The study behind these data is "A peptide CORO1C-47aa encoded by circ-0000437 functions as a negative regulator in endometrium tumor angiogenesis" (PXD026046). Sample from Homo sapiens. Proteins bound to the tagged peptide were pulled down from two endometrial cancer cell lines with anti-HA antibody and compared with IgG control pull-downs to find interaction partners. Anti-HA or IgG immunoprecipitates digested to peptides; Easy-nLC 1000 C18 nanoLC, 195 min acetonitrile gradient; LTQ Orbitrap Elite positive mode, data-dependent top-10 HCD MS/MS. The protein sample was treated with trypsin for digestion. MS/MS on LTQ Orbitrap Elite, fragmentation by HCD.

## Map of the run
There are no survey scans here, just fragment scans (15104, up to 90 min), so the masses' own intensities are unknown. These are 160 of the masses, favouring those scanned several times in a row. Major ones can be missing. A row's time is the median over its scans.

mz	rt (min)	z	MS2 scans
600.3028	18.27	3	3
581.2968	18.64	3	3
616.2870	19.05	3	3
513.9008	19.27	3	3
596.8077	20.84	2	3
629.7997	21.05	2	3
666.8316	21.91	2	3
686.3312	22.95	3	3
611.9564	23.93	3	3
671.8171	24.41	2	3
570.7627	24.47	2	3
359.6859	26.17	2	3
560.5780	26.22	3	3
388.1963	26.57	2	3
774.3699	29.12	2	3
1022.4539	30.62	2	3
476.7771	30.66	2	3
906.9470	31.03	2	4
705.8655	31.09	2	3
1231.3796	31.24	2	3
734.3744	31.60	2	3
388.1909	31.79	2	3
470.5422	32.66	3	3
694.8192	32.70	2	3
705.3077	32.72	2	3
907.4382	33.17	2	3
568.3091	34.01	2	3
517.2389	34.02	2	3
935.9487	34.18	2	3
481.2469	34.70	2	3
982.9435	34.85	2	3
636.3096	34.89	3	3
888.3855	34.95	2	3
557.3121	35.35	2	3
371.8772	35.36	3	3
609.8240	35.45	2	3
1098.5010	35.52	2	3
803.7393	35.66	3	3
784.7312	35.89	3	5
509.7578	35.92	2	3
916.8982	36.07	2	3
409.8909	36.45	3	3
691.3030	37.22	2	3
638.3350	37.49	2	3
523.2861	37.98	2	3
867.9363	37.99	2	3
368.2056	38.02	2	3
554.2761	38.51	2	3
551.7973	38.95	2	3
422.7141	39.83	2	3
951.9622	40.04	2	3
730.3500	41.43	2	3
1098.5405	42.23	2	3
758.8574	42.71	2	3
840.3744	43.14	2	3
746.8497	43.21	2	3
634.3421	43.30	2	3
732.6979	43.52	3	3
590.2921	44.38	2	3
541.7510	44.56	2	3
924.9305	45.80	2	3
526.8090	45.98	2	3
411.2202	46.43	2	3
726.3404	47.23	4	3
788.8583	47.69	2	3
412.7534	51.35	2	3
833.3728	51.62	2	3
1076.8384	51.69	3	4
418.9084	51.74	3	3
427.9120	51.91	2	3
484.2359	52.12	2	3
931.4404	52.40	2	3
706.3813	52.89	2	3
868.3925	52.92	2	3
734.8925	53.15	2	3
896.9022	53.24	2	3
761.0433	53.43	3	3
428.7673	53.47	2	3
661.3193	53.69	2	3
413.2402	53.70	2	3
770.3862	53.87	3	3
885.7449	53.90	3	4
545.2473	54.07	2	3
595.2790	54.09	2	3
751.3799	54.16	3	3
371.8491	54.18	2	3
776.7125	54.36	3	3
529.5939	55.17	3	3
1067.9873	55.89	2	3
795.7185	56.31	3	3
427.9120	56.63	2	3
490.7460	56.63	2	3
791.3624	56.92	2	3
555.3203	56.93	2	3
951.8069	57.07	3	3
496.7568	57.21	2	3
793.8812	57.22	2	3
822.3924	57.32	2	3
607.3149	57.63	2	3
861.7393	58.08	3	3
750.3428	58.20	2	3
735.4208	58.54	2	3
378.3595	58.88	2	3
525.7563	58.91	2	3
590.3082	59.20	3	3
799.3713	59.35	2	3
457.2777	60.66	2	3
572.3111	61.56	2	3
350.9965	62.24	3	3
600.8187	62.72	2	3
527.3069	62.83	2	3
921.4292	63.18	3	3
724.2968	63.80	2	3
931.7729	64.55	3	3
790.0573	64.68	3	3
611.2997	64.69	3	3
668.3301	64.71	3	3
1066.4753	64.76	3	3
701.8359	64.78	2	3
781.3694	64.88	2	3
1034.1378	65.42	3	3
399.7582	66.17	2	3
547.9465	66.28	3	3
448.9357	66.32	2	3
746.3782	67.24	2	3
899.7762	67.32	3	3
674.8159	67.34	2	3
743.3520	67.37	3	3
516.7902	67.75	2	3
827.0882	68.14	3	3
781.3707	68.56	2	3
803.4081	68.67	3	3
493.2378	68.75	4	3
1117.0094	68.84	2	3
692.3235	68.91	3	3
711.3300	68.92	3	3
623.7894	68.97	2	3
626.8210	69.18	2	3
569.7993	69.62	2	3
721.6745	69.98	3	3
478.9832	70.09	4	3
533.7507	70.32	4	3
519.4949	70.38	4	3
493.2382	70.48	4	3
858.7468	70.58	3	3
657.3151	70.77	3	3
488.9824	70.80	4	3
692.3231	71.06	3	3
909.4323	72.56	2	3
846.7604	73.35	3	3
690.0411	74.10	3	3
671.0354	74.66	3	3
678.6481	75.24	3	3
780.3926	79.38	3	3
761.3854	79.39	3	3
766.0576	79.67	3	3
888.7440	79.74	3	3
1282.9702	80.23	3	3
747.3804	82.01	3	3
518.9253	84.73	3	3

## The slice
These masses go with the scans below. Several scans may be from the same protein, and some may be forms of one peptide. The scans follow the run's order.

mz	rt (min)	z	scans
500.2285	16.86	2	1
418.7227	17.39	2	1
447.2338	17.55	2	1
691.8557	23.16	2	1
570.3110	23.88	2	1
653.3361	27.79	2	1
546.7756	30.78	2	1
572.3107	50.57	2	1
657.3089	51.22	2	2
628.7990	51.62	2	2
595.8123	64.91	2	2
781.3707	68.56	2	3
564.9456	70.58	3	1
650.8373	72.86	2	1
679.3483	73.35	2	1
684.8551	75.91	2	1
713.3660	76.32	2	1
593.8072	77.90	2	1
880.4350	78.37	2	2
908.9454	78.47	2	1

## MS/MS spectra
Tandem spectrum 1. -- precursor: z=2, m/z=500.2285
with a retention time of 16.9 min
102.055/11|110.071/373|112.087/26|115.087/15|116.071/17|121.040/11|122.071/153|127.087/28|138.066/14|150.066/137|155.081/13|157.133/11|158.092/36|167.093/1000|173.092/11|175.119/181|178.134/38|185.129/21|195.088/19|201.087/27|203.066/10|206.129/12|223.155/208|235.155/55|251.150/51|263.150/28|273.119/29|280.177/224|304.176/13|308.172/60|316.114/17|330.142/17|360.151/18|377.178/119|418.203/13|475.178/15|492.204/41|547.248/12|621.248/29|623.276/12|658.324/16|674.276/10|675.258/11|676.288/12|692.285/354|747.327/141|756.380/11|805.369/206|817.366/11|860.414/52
Best match: (+57.02)-HIAEDSDR 60%; else H(+57.02)IAEDSDR 30%
Assignments (top candidate):
102.055 → imm. E
110.071 → imm. H
112.087 → imm. R-NH3
157.133 → internal IA-CO
158.092 → y1-NH3
167.093 → a1
173.092 → internal AE-CO
175.119 → y1
185.129 → internal IA
195.088 → b1
201.087 → internal AE
203.066 → internal DS
273.119 → y2-NH3
280.177 → a2
308.172 → b2
316.114 → internal AED
360.151 → y3-NH3
377.178 → y3
475.178 → y4-NH3
492.204 → y4
621.248 → y5
623.276 → b5
674.276 → y6-H2O
675.258 → y6-NH3
692.285 → y6
805.369 → y7

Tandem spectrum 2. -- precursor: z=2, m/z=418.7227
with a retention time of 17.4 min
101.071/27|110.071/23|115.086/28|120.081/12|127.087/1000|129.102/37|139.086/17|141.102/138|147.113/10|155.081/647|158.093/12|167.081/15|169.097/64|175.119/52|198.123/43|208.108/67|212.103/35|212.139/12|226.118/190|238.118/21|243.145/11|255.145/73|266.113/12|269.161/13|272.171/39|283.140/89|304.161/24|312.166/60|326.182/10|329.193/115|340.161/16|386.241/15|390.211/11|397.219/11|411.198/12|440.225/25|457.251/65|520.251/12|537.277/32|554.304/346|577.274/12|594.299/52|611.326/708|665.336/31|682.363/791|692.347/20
Best match: GPAGPQGPR 99%
Assignments:
101.071 → imm. Q
127.087 → a2
141.102 → internal PA-CO
155.081 → b2
158.093 → y1-NH3
169.097 → internal PA
175.119 → y1
198.123 → a3
208.108 → b3-H2O
226.118 → b3
255.145 → y2-NH3
272.171 → y2
283.140 → b4
312.166 → y3-NH3
329.193 → y3
340.161 → internal GPQG
390.211 → y8(2+)
440.225 → y4-NH3
457.251 → y4
537.277 → y5-NH3
554.304 → y5
594.299 → y6-NH3
611.326 → y6
665.336 → y7-NH3
682.363 → y7

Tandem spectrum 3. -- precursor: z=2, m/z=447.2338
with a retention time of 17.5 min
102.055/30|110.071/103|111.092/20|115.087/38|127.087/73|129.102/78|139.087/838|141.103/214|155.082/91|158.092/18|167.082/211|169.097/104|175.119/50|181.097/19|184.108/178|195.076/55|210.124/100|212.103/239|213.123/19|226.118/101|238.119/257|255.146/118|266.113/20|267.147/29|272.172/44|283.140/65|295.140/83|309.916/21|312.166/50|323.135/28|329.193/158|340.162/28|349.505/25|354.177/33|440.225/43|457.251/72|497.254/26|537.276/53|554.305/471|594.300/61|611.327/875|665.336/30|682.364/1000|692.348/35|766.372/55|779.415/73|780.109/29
Against scan 2, the neutral mass is about 57.02 Da heavier. Recurring here: that scan's y1, y2, y3, y4, y5, y6 and y7. Shifted by that mass: scan 2's b2 to 212.103, b3 to 283.140, b4 to 340.162.
Best match: (+57.02)-GPAGPQGPR 85%
Assignments:
127.087 → internal GP-CO
141.103 → internal PA-CO
155.082 → internal GP
158.092 → y1-NH3
169.097 → internal PA
175.119 → y1
184.108 → a2
212.103 → b2
226.118 → internal PQ
255.146 → a3
272.172 → y2
283.140 → b3
312.166 → y3-NH3
329.193 → y3
340.162 → b4
354.177 → internal AGPQ
440.225 → y4-NH3
457.251 → y4
537.276 → y5-NH3
554.305 → y5
594.300 → y6-NH3
611.327 → y6
665.336 → y7-NH3
682.364 → y7
779.415 → y8

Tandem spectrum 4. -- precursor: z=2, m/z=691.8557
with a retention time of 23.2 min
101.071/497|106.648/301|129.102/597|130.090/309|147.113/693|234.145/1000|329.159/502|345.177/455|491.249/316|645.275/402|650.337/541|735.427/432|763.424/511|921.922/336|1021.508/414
Best match: (+57.02)-RDHALLEEQSK 55%; else RD(+57.02)HALLEEQSK 10%; else RDH(+57.02)ALLEEQSK 5%
Assignments (top candidate):
101.071 → imm. Q
129.102 → y1-H2O
147.113 → y1
234.145 → y2
329.159 → b2
345.177 → y3-NH3
491.249 → y4
650.337 → b5
735.427 → a6
763.424 → b6
1021.508 → b8

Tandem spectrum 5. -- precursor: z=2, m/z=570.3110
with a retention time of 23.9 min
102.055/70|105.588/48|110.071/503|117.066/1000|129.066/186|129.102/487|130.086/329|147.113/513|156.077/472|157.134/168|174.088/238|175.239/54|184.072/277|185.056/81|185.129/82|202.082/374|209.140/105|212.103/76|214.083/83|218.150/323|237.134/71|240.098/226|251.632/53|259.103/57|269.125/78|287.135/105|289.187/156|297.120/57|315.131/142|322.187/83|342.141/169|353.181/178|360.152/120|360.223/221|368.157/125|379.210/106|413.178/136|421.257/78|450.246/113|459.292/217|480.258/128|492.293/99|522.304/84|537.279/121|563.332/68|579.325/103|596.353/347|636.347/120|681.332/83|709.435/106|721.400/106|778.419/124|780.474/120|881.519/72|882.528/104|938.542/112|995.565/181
Best match: (+57.02)-SGGTALHVAAAK 90%
Assignments:
110.071 → imm. H
117.066 → a1
129.102 → y1-H2O
130.086 → y1-NH3
147.113 → y1
157.134 → internal AL-CO
174.088 → a2
184.072 → b2-H2O
185.129 → internal AL
202.082 → b2
209.140 → internal HV-CO
218.150 → y2
237.134 → internal HV
259.103 → b3
287.135 → internal GGTA
289.187 → y3
322.187 → internal ALH
342.141 → b4-H2O
360.152 → b4
360.223 → y4
379.210 → internal HVAA
413.178 → b5-H2O
421.257 → internal ALHV
459.292 → y5
579.325 → y6-NH3
596.353 → y6
681.332 → b7
709.435 → y7
780.474 → y8
881.519 → y9
938.542 → y10
995.565 → y11

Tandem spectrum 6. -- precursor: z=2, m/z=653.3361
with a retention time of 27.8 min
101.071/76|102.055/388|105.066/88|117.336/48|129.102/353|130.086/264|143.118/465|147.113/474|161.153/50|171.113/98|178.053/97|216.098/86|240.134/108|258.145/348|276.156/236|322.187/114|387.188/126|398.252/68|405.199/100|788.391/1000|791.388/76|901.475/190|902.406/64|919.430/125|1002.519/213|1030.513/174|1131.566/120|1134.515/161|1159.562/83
Best match: (+57.02)-RLASTSDIEEK 65%
Assignments:
102.055 → imm. E
129.102 → y1-H2O
130.086 → y1-NH3
147.113 → y1
258.145 → y2-H2O
276.156 → y2
387.188 → y3-H2O
398.252 → b3
405.199 → y3
788.391 → b7
901.475 → b8
1002.519 → a9
1030.513 → b9
1131.566 → a10
1159.562 → b10

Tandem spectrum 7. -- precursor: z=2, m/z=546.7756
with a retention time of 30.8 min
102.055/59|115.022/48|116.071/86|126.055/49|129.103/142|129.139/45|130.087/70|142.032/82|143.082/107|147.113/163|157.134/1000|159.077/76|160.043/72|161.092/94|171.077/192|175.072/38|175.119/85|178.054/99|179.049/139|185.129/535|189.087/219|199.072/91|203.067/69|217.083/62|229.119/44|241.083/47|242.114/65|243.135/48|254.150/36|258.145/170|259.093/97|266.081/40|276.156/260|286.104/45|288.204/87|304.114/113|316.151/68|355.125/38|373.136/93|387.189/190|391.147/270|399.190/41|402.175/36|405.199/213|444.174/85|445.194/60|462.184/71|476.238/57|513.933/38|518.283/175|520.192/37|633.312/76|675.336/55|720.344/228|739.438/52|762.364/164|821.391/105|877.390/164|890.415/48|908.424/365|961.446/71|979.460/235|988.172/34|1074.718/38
Best match: LASTSDIEEK 99%
Assignments:
102.055 → imm. E
129.103 → y1-H2O
130.087 → y1-NH3
147.113 → y1
157.134 → a2
159.077 → internal AS
161.092 → internal ST-CO
171.077 → internal ST-H2O
175.072 → internal SD-CO
185.129 → b2
189.087 → internal ST
203.067 → internal SD
229.119 → internal DI
241.083 → internal EE-H2O
243.135 → internal IE
254.150 → b3-H2O
258.145 → y2-H2O
259.093 → internal EE
276.156 → y2
286.104 → internal TSD-H2O
304.114 → internal TSD
316.151 → internal SDI
387.189 → y3-H2O
391.147 → internal STSD
405.199 → y3
445.194 → internal SDIE
518.283 → y4
633.312 → y5
720.344 → y6
821.391 → y7
890.415 → y8-H2O
908.424 → y8
961.446 → y9-H2O
979.460 → y9

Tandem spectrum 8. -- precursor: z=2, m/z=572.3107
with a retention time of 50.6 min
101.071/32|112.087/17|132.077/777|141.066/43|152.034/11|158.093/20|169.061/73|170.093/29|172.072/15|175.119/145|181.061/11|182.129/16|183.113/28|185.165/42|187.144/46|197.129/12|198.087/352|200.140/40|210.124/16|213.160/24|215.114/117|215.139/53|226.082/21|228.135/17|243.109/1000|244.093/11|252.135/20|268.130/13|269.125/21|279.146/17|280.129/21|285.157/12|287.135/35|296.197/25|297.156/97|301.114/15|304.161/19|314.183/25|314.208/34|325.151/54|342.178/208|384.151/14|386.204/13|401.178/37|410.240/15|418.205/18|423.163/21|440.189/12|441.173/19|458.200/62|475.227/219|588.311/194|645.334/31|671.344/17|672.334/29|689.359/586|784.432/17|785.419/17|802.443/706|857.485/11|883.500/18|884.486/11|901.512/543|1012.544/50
Best match: unknown

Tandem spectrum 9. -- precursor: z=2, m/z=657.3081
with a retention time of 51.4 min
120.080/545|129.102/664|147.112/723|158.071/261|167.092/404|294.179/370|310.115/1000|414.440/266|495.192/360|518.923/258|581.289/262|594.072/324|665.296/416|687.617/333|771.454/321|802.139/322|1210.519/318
Best match: (+57.02)-DHGGALGPEEFK 20%; else DH(+57.02)GGALGPEEFK 15%; else D(+57.02)HGGALGPEEFK 5%
Assignments (top candidate):
120.080 → imm. F
129.102 → y1-H2O
147.112 → y1
294.179 → y2
310.115 → b2
495.192 → b5
665.296 → b7

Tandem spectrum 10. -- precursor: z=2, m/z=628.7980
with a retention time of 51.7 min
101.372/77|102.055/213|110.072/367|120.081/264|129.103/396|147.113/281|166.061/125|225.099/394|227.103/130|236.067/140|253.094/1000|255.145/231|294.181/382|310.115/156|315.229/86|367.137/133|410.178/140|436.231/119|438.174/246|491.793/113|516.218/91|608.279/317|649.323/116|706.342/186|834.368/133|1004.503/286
Best match: DHGGALGPEEFK 99%
Assignments:
102.055 → imm. E
110.072 → imm. H
120.081 → imm. F
129.103 → y1-H2O
147.113 → y1
225.099 → a2
227.103 → internal PE
253.094 → b2
294.181 → y2
310.115 → b3
367.137 → b4
410.178 → a5
438.174 → b5
608.279 → b7
649.323 → y5
706.342 → y6
834.368 → b9
1004.503 → y10

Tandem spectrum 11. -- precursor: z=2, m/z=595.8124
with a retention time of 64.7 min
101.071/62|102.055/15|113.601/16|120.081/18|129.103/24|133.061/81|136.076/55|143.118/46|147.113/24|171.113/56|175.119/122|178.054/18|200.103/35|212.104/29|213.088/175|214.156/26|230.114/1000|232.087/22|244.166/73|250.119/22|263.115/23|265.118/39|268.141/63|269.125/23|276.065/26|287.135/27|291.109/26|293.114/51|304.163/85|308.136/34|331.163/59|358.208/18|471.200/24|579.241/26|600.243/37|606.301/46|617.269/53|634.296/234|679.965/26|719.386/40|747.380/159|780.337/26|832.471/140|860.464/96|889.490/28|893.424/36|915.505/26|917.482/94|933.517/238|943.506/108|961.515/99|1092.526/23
Best match: QTTITSH(+57.02)FAK 35%
Assignments:
101.071 → a1
120.081 → imm. F
129.103 → y1-H2O
147.113 → y1
212.104 → b2-H2O
213.088 → b2-NH3
230.114 → b2
331.163 → b3
747.380 → y6
860.464 → y7
943.506 → y8-H2O
961.515 → y8

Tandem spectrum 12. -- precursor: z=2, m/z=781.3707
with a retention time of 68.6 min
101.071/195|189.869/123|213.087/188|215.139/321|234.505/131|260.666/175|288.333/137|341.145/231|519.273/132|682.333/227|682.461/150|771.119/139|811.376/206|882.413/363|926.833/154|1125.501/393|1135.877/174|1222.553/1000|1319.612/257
Best match: ELPPDQAEYC(+57.02)IAR 99%
Assignments:
101.071 → imm. Q
213.087 → internal PD
215.139 → a2
341.145 → internal PDQ
519.273 → y4
682.333 → y5
811.376 → y6
882.413 → y7
1125.501 → y9
1222.553 → y10
1319.612 → y11

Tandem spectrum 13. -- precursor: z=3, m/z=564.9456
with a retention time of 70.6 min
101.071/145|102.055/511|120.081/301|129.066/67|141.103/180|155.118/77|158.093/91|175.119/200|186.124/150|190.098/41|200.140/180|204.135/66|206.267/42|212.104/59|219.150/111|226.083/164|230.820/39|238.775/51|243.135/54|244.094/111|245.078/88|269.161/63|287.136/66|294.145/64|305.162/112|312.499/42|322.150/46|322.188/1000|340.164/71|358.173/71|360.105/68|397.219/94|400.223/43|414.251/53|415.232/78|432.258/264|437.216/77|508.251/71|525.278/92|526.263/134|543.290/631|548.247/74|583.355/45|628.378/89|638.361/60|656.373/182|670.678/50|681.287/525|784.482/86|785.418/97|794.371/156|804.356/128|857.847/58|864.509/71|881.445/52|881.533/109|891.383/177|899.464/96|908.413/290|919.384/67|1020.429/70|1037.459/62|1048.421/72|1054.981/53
Best match: (+57.02)-KAGTQIENIDEDFR 75%
Assignments:
101.071 → imm. Q
102.055 → imm. E
120.081 → b2-H2O(2+)
129.066 → internal AG
158.093 → y1-NH3
175.119 → y1
186.124 → b1
226.083 → internal EN-H2O
243.135 → internal IE
244.094 → internal EN
245.078 → internal DE
287.136 → internal GTQ
305.162 → y2-NH3
322.188 → y2
358.173 → internal AGTQ
360.105 → internal DED
397.219 → b4-H2O
400.223 → internal GTQI
415.232 → b4
437.216 → y3
525.278 → b5-H2O
526.263 → b5-NH3
543.290 → b5
548.247 → y4-H2O
628.378 → a6
638.361 → b6-H2O
656.373 → b6
681.287 → y5
785.418 → b7
794.371 → y6
881.445 → b8-H2O
891.383 → y7-NH3
899.464 → b8
908.413 → y7
1020.429 → y8-NH3
1037.459 → y8

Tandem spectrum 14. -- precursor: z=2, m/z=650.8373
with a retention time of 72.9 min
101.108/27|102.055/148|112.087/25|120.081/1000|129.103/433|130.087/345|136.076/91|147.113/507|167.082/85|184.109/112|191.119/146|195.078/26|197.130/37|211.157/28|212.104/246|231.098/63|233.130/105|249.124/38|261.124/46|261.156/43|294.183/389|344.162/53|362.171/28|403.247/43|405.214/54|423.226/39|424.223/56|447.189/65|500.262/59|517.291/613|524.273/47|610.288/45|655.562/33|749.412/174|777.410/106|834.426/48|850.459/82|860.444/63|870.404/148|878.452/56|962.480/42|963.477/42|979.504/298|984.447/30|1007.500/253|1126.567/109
Best match: RVFNPYTEFK 99%
Assignments:
101.108 → imm. K
102.055 → imm. E
112.087 → imm. R-NH3
120.081 → imm. F
129.103 → y1-H2O
130.087 → y1-NH3
136.076 → imm. Y
147.113 → y1
184.109 → internal NP-CO
212.104 → internal NP
231.098 → internal TE
233.130 → internal PY-CO
261.124 → internal PY
294.183 → y2
344.162 → internal PYT-H2O
362.171 → internal PYT
403.247 → b3
405.214 → y3-H2O
423.226 → y3
500.262 → b4-NH3
517.291 → b4
524.273 → y4
749.412 → a6
777.410 → b6
850.459 → a7
860.444 → b7-H2O
878.452 → b7
979.504 → a8
1007.500 → b8
1126.567 → y9-H2O

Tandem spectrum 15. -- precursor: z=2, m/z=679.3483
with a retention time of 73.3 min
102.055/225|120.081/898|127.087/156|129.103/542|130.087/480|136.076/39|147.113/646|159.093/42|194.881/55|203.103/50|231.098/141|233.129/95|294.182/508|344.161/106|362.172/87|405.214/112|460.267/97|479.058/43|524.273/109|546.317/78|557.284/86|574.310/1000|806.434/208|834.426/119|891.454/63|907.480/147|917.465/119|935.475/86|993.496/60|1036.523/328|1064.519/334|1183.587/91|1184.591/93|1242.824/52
Compared with scan 14, this peptide measures about 57.02 Da heavier. Shared peaks include scan 14's y1, y2 and y4. Shifted by that mass: scan 14's b3 to 460.267, b4 to 574.310, b6 to 834.426, b7 to 935.475, b8 to 1064.519.
Best match: (+57.02)-RVFNPYTEFK 65%
Assignments:
102.055 → imm. E
120.081 → imm. F
129.103 → y1-H2O
130.087 → y1-NH3
136.076 → imm. Y
147.113 → y1
203.103 → internal TE-CO
231.098 → internal TE
294.182 → y2
344.161 → internal PYT-H2O
362.172 → internal PYT
405.214 → y3-H2O
460.267 → b3
524.273 → y4
546.317 → a4
557.284 → b4-NH3
574.310 → b4
806.434 → a6
834.426 → b6
907.480 → a7
917.465 → b7-H2O
935.475 → b7
1036.523 → a8
1064.519 → b8

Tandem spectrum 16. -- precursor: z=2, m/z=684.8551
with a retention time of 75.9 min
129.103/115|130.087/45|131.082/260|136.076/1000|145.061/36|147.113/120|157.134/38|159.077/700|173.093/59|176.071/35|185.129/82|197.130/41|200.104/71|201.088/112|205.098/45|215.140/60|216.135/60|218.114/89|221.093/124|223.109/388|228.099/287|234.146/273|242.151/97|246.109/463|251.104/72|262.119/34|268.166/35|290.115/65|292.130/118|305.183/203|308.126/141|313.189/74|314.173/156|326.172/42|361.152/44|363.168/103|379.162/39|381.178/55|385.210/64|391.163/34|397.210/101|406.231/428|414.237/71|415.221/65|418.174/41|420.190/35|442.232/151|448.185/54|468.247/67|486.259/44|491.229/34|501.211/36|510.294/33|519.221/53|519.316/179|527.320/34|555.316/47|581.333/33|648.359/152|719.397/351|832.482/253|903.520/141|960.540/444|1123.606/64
Best match: TGSYGALAEITASK 99%
Assignments:
129.103 → y1-H2O
130.087 → y1-NH3
131.082 → a2
136.076 → imm. Y
145.061 → internal GS
147.113 → y1
157.134 → internal AL-CO
159.077 → b2
173.093 → internal TA
185.129 → internal AL
197.130 → internal IT-H2O
201.088 → internal AE
215.140 → internal IT
216.135 → y2-H2O
218.114 → a3
221.093 → internal YG
223.109 → internal SY-CO
228.099 → b3-H2O
234.146 → y2
242.151 → internal GAL
246.109 → b3
251.104 → internal SY
290.115 → internal GSY-H2O
292.130 → internal YGA
305.183 → y3
308.126 → internal GSY
313.189 → internal GALA
314.173 → internal LAE
379.162 → internal SYGA
385.210 → internal ALAE
391.163 → b4-H2O
406.231 → y4
415.221 → internal AEIT
448.185 → b5-H2O
519.221 → b6-H2O
519.316 → y5
648.359 → y6
719.397 → y7
832.482 → y8
903.520 → y9
960.540 → y10
1123.606 → y11

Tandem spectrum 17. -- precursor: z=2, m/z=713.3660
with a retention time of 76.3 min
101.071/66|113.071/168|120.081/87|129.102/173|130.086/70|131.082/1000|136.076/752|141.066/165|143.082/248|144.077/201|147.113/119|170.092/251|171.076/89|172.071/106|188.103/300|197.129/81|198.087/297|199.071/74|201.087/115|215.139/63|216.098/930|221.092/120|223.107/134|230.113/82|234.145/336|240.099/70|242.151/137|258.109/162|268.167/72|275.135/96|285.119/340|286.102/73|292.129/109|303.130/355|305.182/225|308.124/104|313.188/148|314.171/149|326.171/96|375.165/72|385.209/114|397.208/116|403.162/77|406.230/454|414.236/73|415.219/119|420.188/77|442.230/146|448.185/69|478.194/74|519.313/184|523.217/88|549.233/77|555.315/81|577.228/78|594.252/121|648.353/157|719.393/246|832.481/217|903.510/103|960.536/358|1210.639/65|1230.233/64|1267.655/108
Relative to scan 16, this peptide measures about 57.02 Da heavier. Recurring here: scan 16's y3, y4, y5, y6, y7, y8, y9 and y10. Shifted by that mass: that scan's b2 to 216.098, b3 to 303.130.
Best match: (+57.02)-TGSYGALAEITASK 85%
Assignments:
129.102 → y1-H2O
130.086 → y1-NH3
131.082 → a1
136.076 → imm. Y
147.113 → y1
188.103 → a2
197.129 → internal IT-H2O
198.087 → b2-H2O
201.087 → internal AE
215.139 → internal IT
216.098 → b2
221.092 → internal YG
234.145 → y2
242.151 → internal GAL
275.135 → a3
285.119 → b3-H2O
292.129 → internal YGA
303.130 → b3
305.182 → y3
308.124 → internal GSY
313.188 → internal GALA
314.171 → internal LAE
385.209 → internal ALAE
406.230 → y4
415.219 → internal AEIT
448.185 → b4-H2O
519.313 → y5
523.217 → b5
594.252 → b6
648.353 → y6
719.393 → y7
832.481 → y8
903.510 → y9
960.536 → y10
1210.639 → y12
1267.655 → y13

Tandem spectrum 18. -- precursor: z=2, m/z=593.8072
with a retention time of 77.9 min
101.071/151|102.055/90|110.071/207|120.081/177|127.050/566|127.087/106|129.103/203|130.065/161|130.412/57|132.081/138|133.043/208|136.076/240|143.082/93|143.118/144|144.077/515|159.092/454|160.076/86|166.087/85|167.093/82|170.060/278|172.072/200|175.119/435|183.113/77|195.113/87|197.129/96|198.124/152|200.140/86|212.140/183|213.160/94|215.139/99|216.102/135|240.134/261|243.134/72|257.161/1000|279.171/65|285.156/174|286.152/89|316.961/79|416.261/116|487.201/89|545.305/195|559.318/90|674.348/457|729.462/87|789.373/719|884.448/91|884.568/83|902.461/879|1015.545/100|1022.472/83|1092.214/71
Best match: (+57.02)-NLLDEELQR 90%
Assignments:
101.071 → imm. Q
102.055 → imm. E
144.077 → a1
172.072 → b1
175.119 → y1
215.139 → internal EL-CO
243.134 → internal EL
257.161 → a2
285.156 → b2
286.152 → y2-NH3
416.261 → y3
487.201 → internal LDEE
545.305 → y4
674.348 → y5
789.373 → y6
902.461 → y7
1015.545 → y8

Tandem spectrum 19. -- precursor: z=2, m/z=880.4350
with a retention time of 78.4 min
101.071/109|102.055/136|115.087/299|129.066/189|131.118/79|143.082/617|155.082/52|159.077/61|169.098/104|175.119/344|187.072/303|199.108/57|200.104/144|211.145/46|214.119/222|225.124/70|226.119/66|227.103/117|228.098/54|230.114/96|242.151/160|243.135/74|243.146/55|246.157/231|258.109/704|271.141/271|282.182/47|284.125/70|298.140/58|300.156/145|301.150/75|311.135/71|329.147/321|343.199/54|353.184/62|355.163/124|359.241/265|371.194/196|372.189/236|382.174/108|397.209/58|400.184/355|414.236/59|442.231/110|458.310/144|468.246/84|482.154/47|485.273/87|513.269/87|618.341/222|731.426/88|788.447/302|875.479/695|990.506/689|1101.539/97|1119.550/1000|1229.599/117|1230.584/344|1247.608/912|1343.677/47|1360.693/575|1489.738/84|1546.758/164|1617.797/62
Best match: AAAGELQEDSGLC(+57.02)VLAR 99%
Assignments:
101.071 → imm. Q
102.055 → imm. E
115.087 → a2
129.066 → internal AG
143.082 → b2
159.077 → internal GE-CO
175.119 → y1
187.072 → internal GE
200.104 → internal AAG
214.119 → b3
225.124 → internal EL-H2O
230.114 → internal QE-CO
242.151 → internal LQ
243.135 → internal EL
243.146 → a4
246.157 → y2
258.109 → internal QE
271.141 → b4
300.156 → internal GEL
329.147 → internal AAGE
353.184 → internal ELQ-H2O
359.241 → y3
371.194 → internal ELQ
372.189 → a5
382.174 → b5-H2O
400.184 → b5
458.310 → y4
485.273 → a6
513.269 → b6
618.341 → y5
731.426 → y6
788.447 → y7
875.479 → y8
990.506 → y9
1101.539 → y10-H2O
1119.550 → y10
1229.599 → y11-H2O
1230.584 → y11-NH3
1247.608 → y11
1343.677 → y12-NH3
1360.693 → y12
1489.738 → y13
1546.758 → y14
1617.797 → y15

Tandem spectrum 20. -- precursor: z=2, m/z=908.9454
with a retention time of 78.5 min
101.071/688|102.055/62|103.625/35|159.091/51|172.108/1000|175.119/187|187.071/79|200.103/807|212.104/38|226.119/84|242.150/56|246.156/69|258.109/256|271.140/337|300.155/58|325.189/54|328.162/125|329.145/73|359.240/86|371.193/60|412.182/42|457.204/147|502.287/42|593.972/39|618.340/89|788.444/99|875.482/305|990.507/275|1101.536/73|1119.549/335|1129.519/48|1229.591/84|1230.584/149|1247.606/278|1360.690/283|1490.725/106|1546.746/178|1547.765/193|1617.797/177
Compared with scan 19, the neutral mass is about 57.02 Da heavier. Recurring here: that scan's y7, y8, y9, y10, y11, y12, y14 and y15. Shifted by that mass: that scan's b2 to 200.103, b3 to 271.140, b4 to 328.162, b5 to 457.204.
Best match: (+57.02)-AAAGELQEDSGLC(+57.02)VLAR 75%
Assignments:
101.071 → a1
102.055 → imm. E
172.108 → a2
175.119 → y1
187.071 → internal GE
200.103 → b2
242.150 → internal LQ
246.156 → y2
258.109 → internal QE
271.140 → b3
300.155 → internal GEL
328.162 → b4
329.145 → internal AAGE
359.240 → y3
371.193 → internal ELQ
457.204 → b5
618.340 → y5
788.444 → y7
875.482 → y8
990.507 → y9
1101.536 → y10-H2O
1119.549 → y10
1229.591 → y11-H2O
1230.584 → y11-NH3
1247.606 → y11
1360.690 → y12
1546.746 → y14
1617.797 → y15

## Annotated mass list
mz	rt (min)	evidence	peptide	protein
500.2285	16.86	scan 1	(+57.02)-HIAEDSDR (site uncertain)	TPM2
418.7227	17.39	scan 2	GPAGPQGPR	COL1A1
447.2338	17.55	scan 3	(+57.02)-GPAGPQGPR	COL1A1
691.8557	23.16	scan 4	(+57.02)-RDHALLEEQSK (uncertain)	ACTN4, if the peptide is right
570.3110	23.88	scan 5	(+57.02)-SGGTALHVAAAK	PPP1R12A
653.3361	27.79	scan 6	(+57.02)-RLASTSDIEEK (uncertain)	PPP1R12A, if the peptide is right
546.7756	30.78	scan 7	LASTSDIEEK	PPP1R12A
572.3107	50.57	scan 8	unknown	-
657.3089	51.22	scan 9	(+57.02)-DHGGALGPEEFK (only a guess)	ACTN4, if the peptide is right
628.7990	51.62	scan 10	DHGGALGPEEFK	ACTN4
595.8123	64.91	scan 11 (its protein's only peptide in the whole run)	QTTITSH(+57.02)FAK (only a guess)	DNMT1, if the peptide is right (rests on one peptide)
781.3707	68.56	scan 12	ELPPDQAEYC(+57.02)IAR	ACTN4 (or a close relative)
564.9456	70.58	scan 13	(+57.02)-KAGTQIENIDEDFR (uncertain)	ACTN4, if the peptide is right
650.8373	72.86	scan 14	RVFNPYTEFK	EFHD2
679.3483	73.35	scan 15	(+57.02)-RVFNPYTEFK (uncertain)	EFHD2, if the peptide is right
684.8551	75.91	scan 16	TGSYGALAEITASK	PPP1R12A
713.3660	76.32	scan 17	(+57.02)-TGSYGALAEITASK	PPP1R12A
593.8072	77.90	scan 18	(+57.02)-NLLDEELQR	PLEC
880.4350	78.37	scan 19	AAAGELQEDSGLC(+57.02)VLAR	EFHD2
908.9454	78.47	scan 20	(+57.02)-AAAGELQEDSGLC(+57.02)VLAR (uncertain)	EFHD2, if the peptide is right

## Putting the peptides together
- Scans 5, 7, 16 and 17: 3 peptides of Protein phosphatase 1 regulatory subunit 12A (PPP1R12A, O14974). These scans cover residues 198-209, 443-456 and 505-514 of its 1030 residues. Scan 6 may belong here too.
- Scans 10 and 12: 2 peptides of Alpha-actinin-4 (ACTN4, O43707). These scans cover residues 780-791 and 870-882 of its 911 residues. 1 of the peptides could also come from a close relative. Scans 4, 9 and 13 may belong here too.
- Scans 14 and 19: 2 peptides of EF-hand domain-containing protein D2 (EFHD2, Q96C19). These scans cover residues 78-87 and 160-176 of its 240 residues. Scans 15 and 20 may belong here too.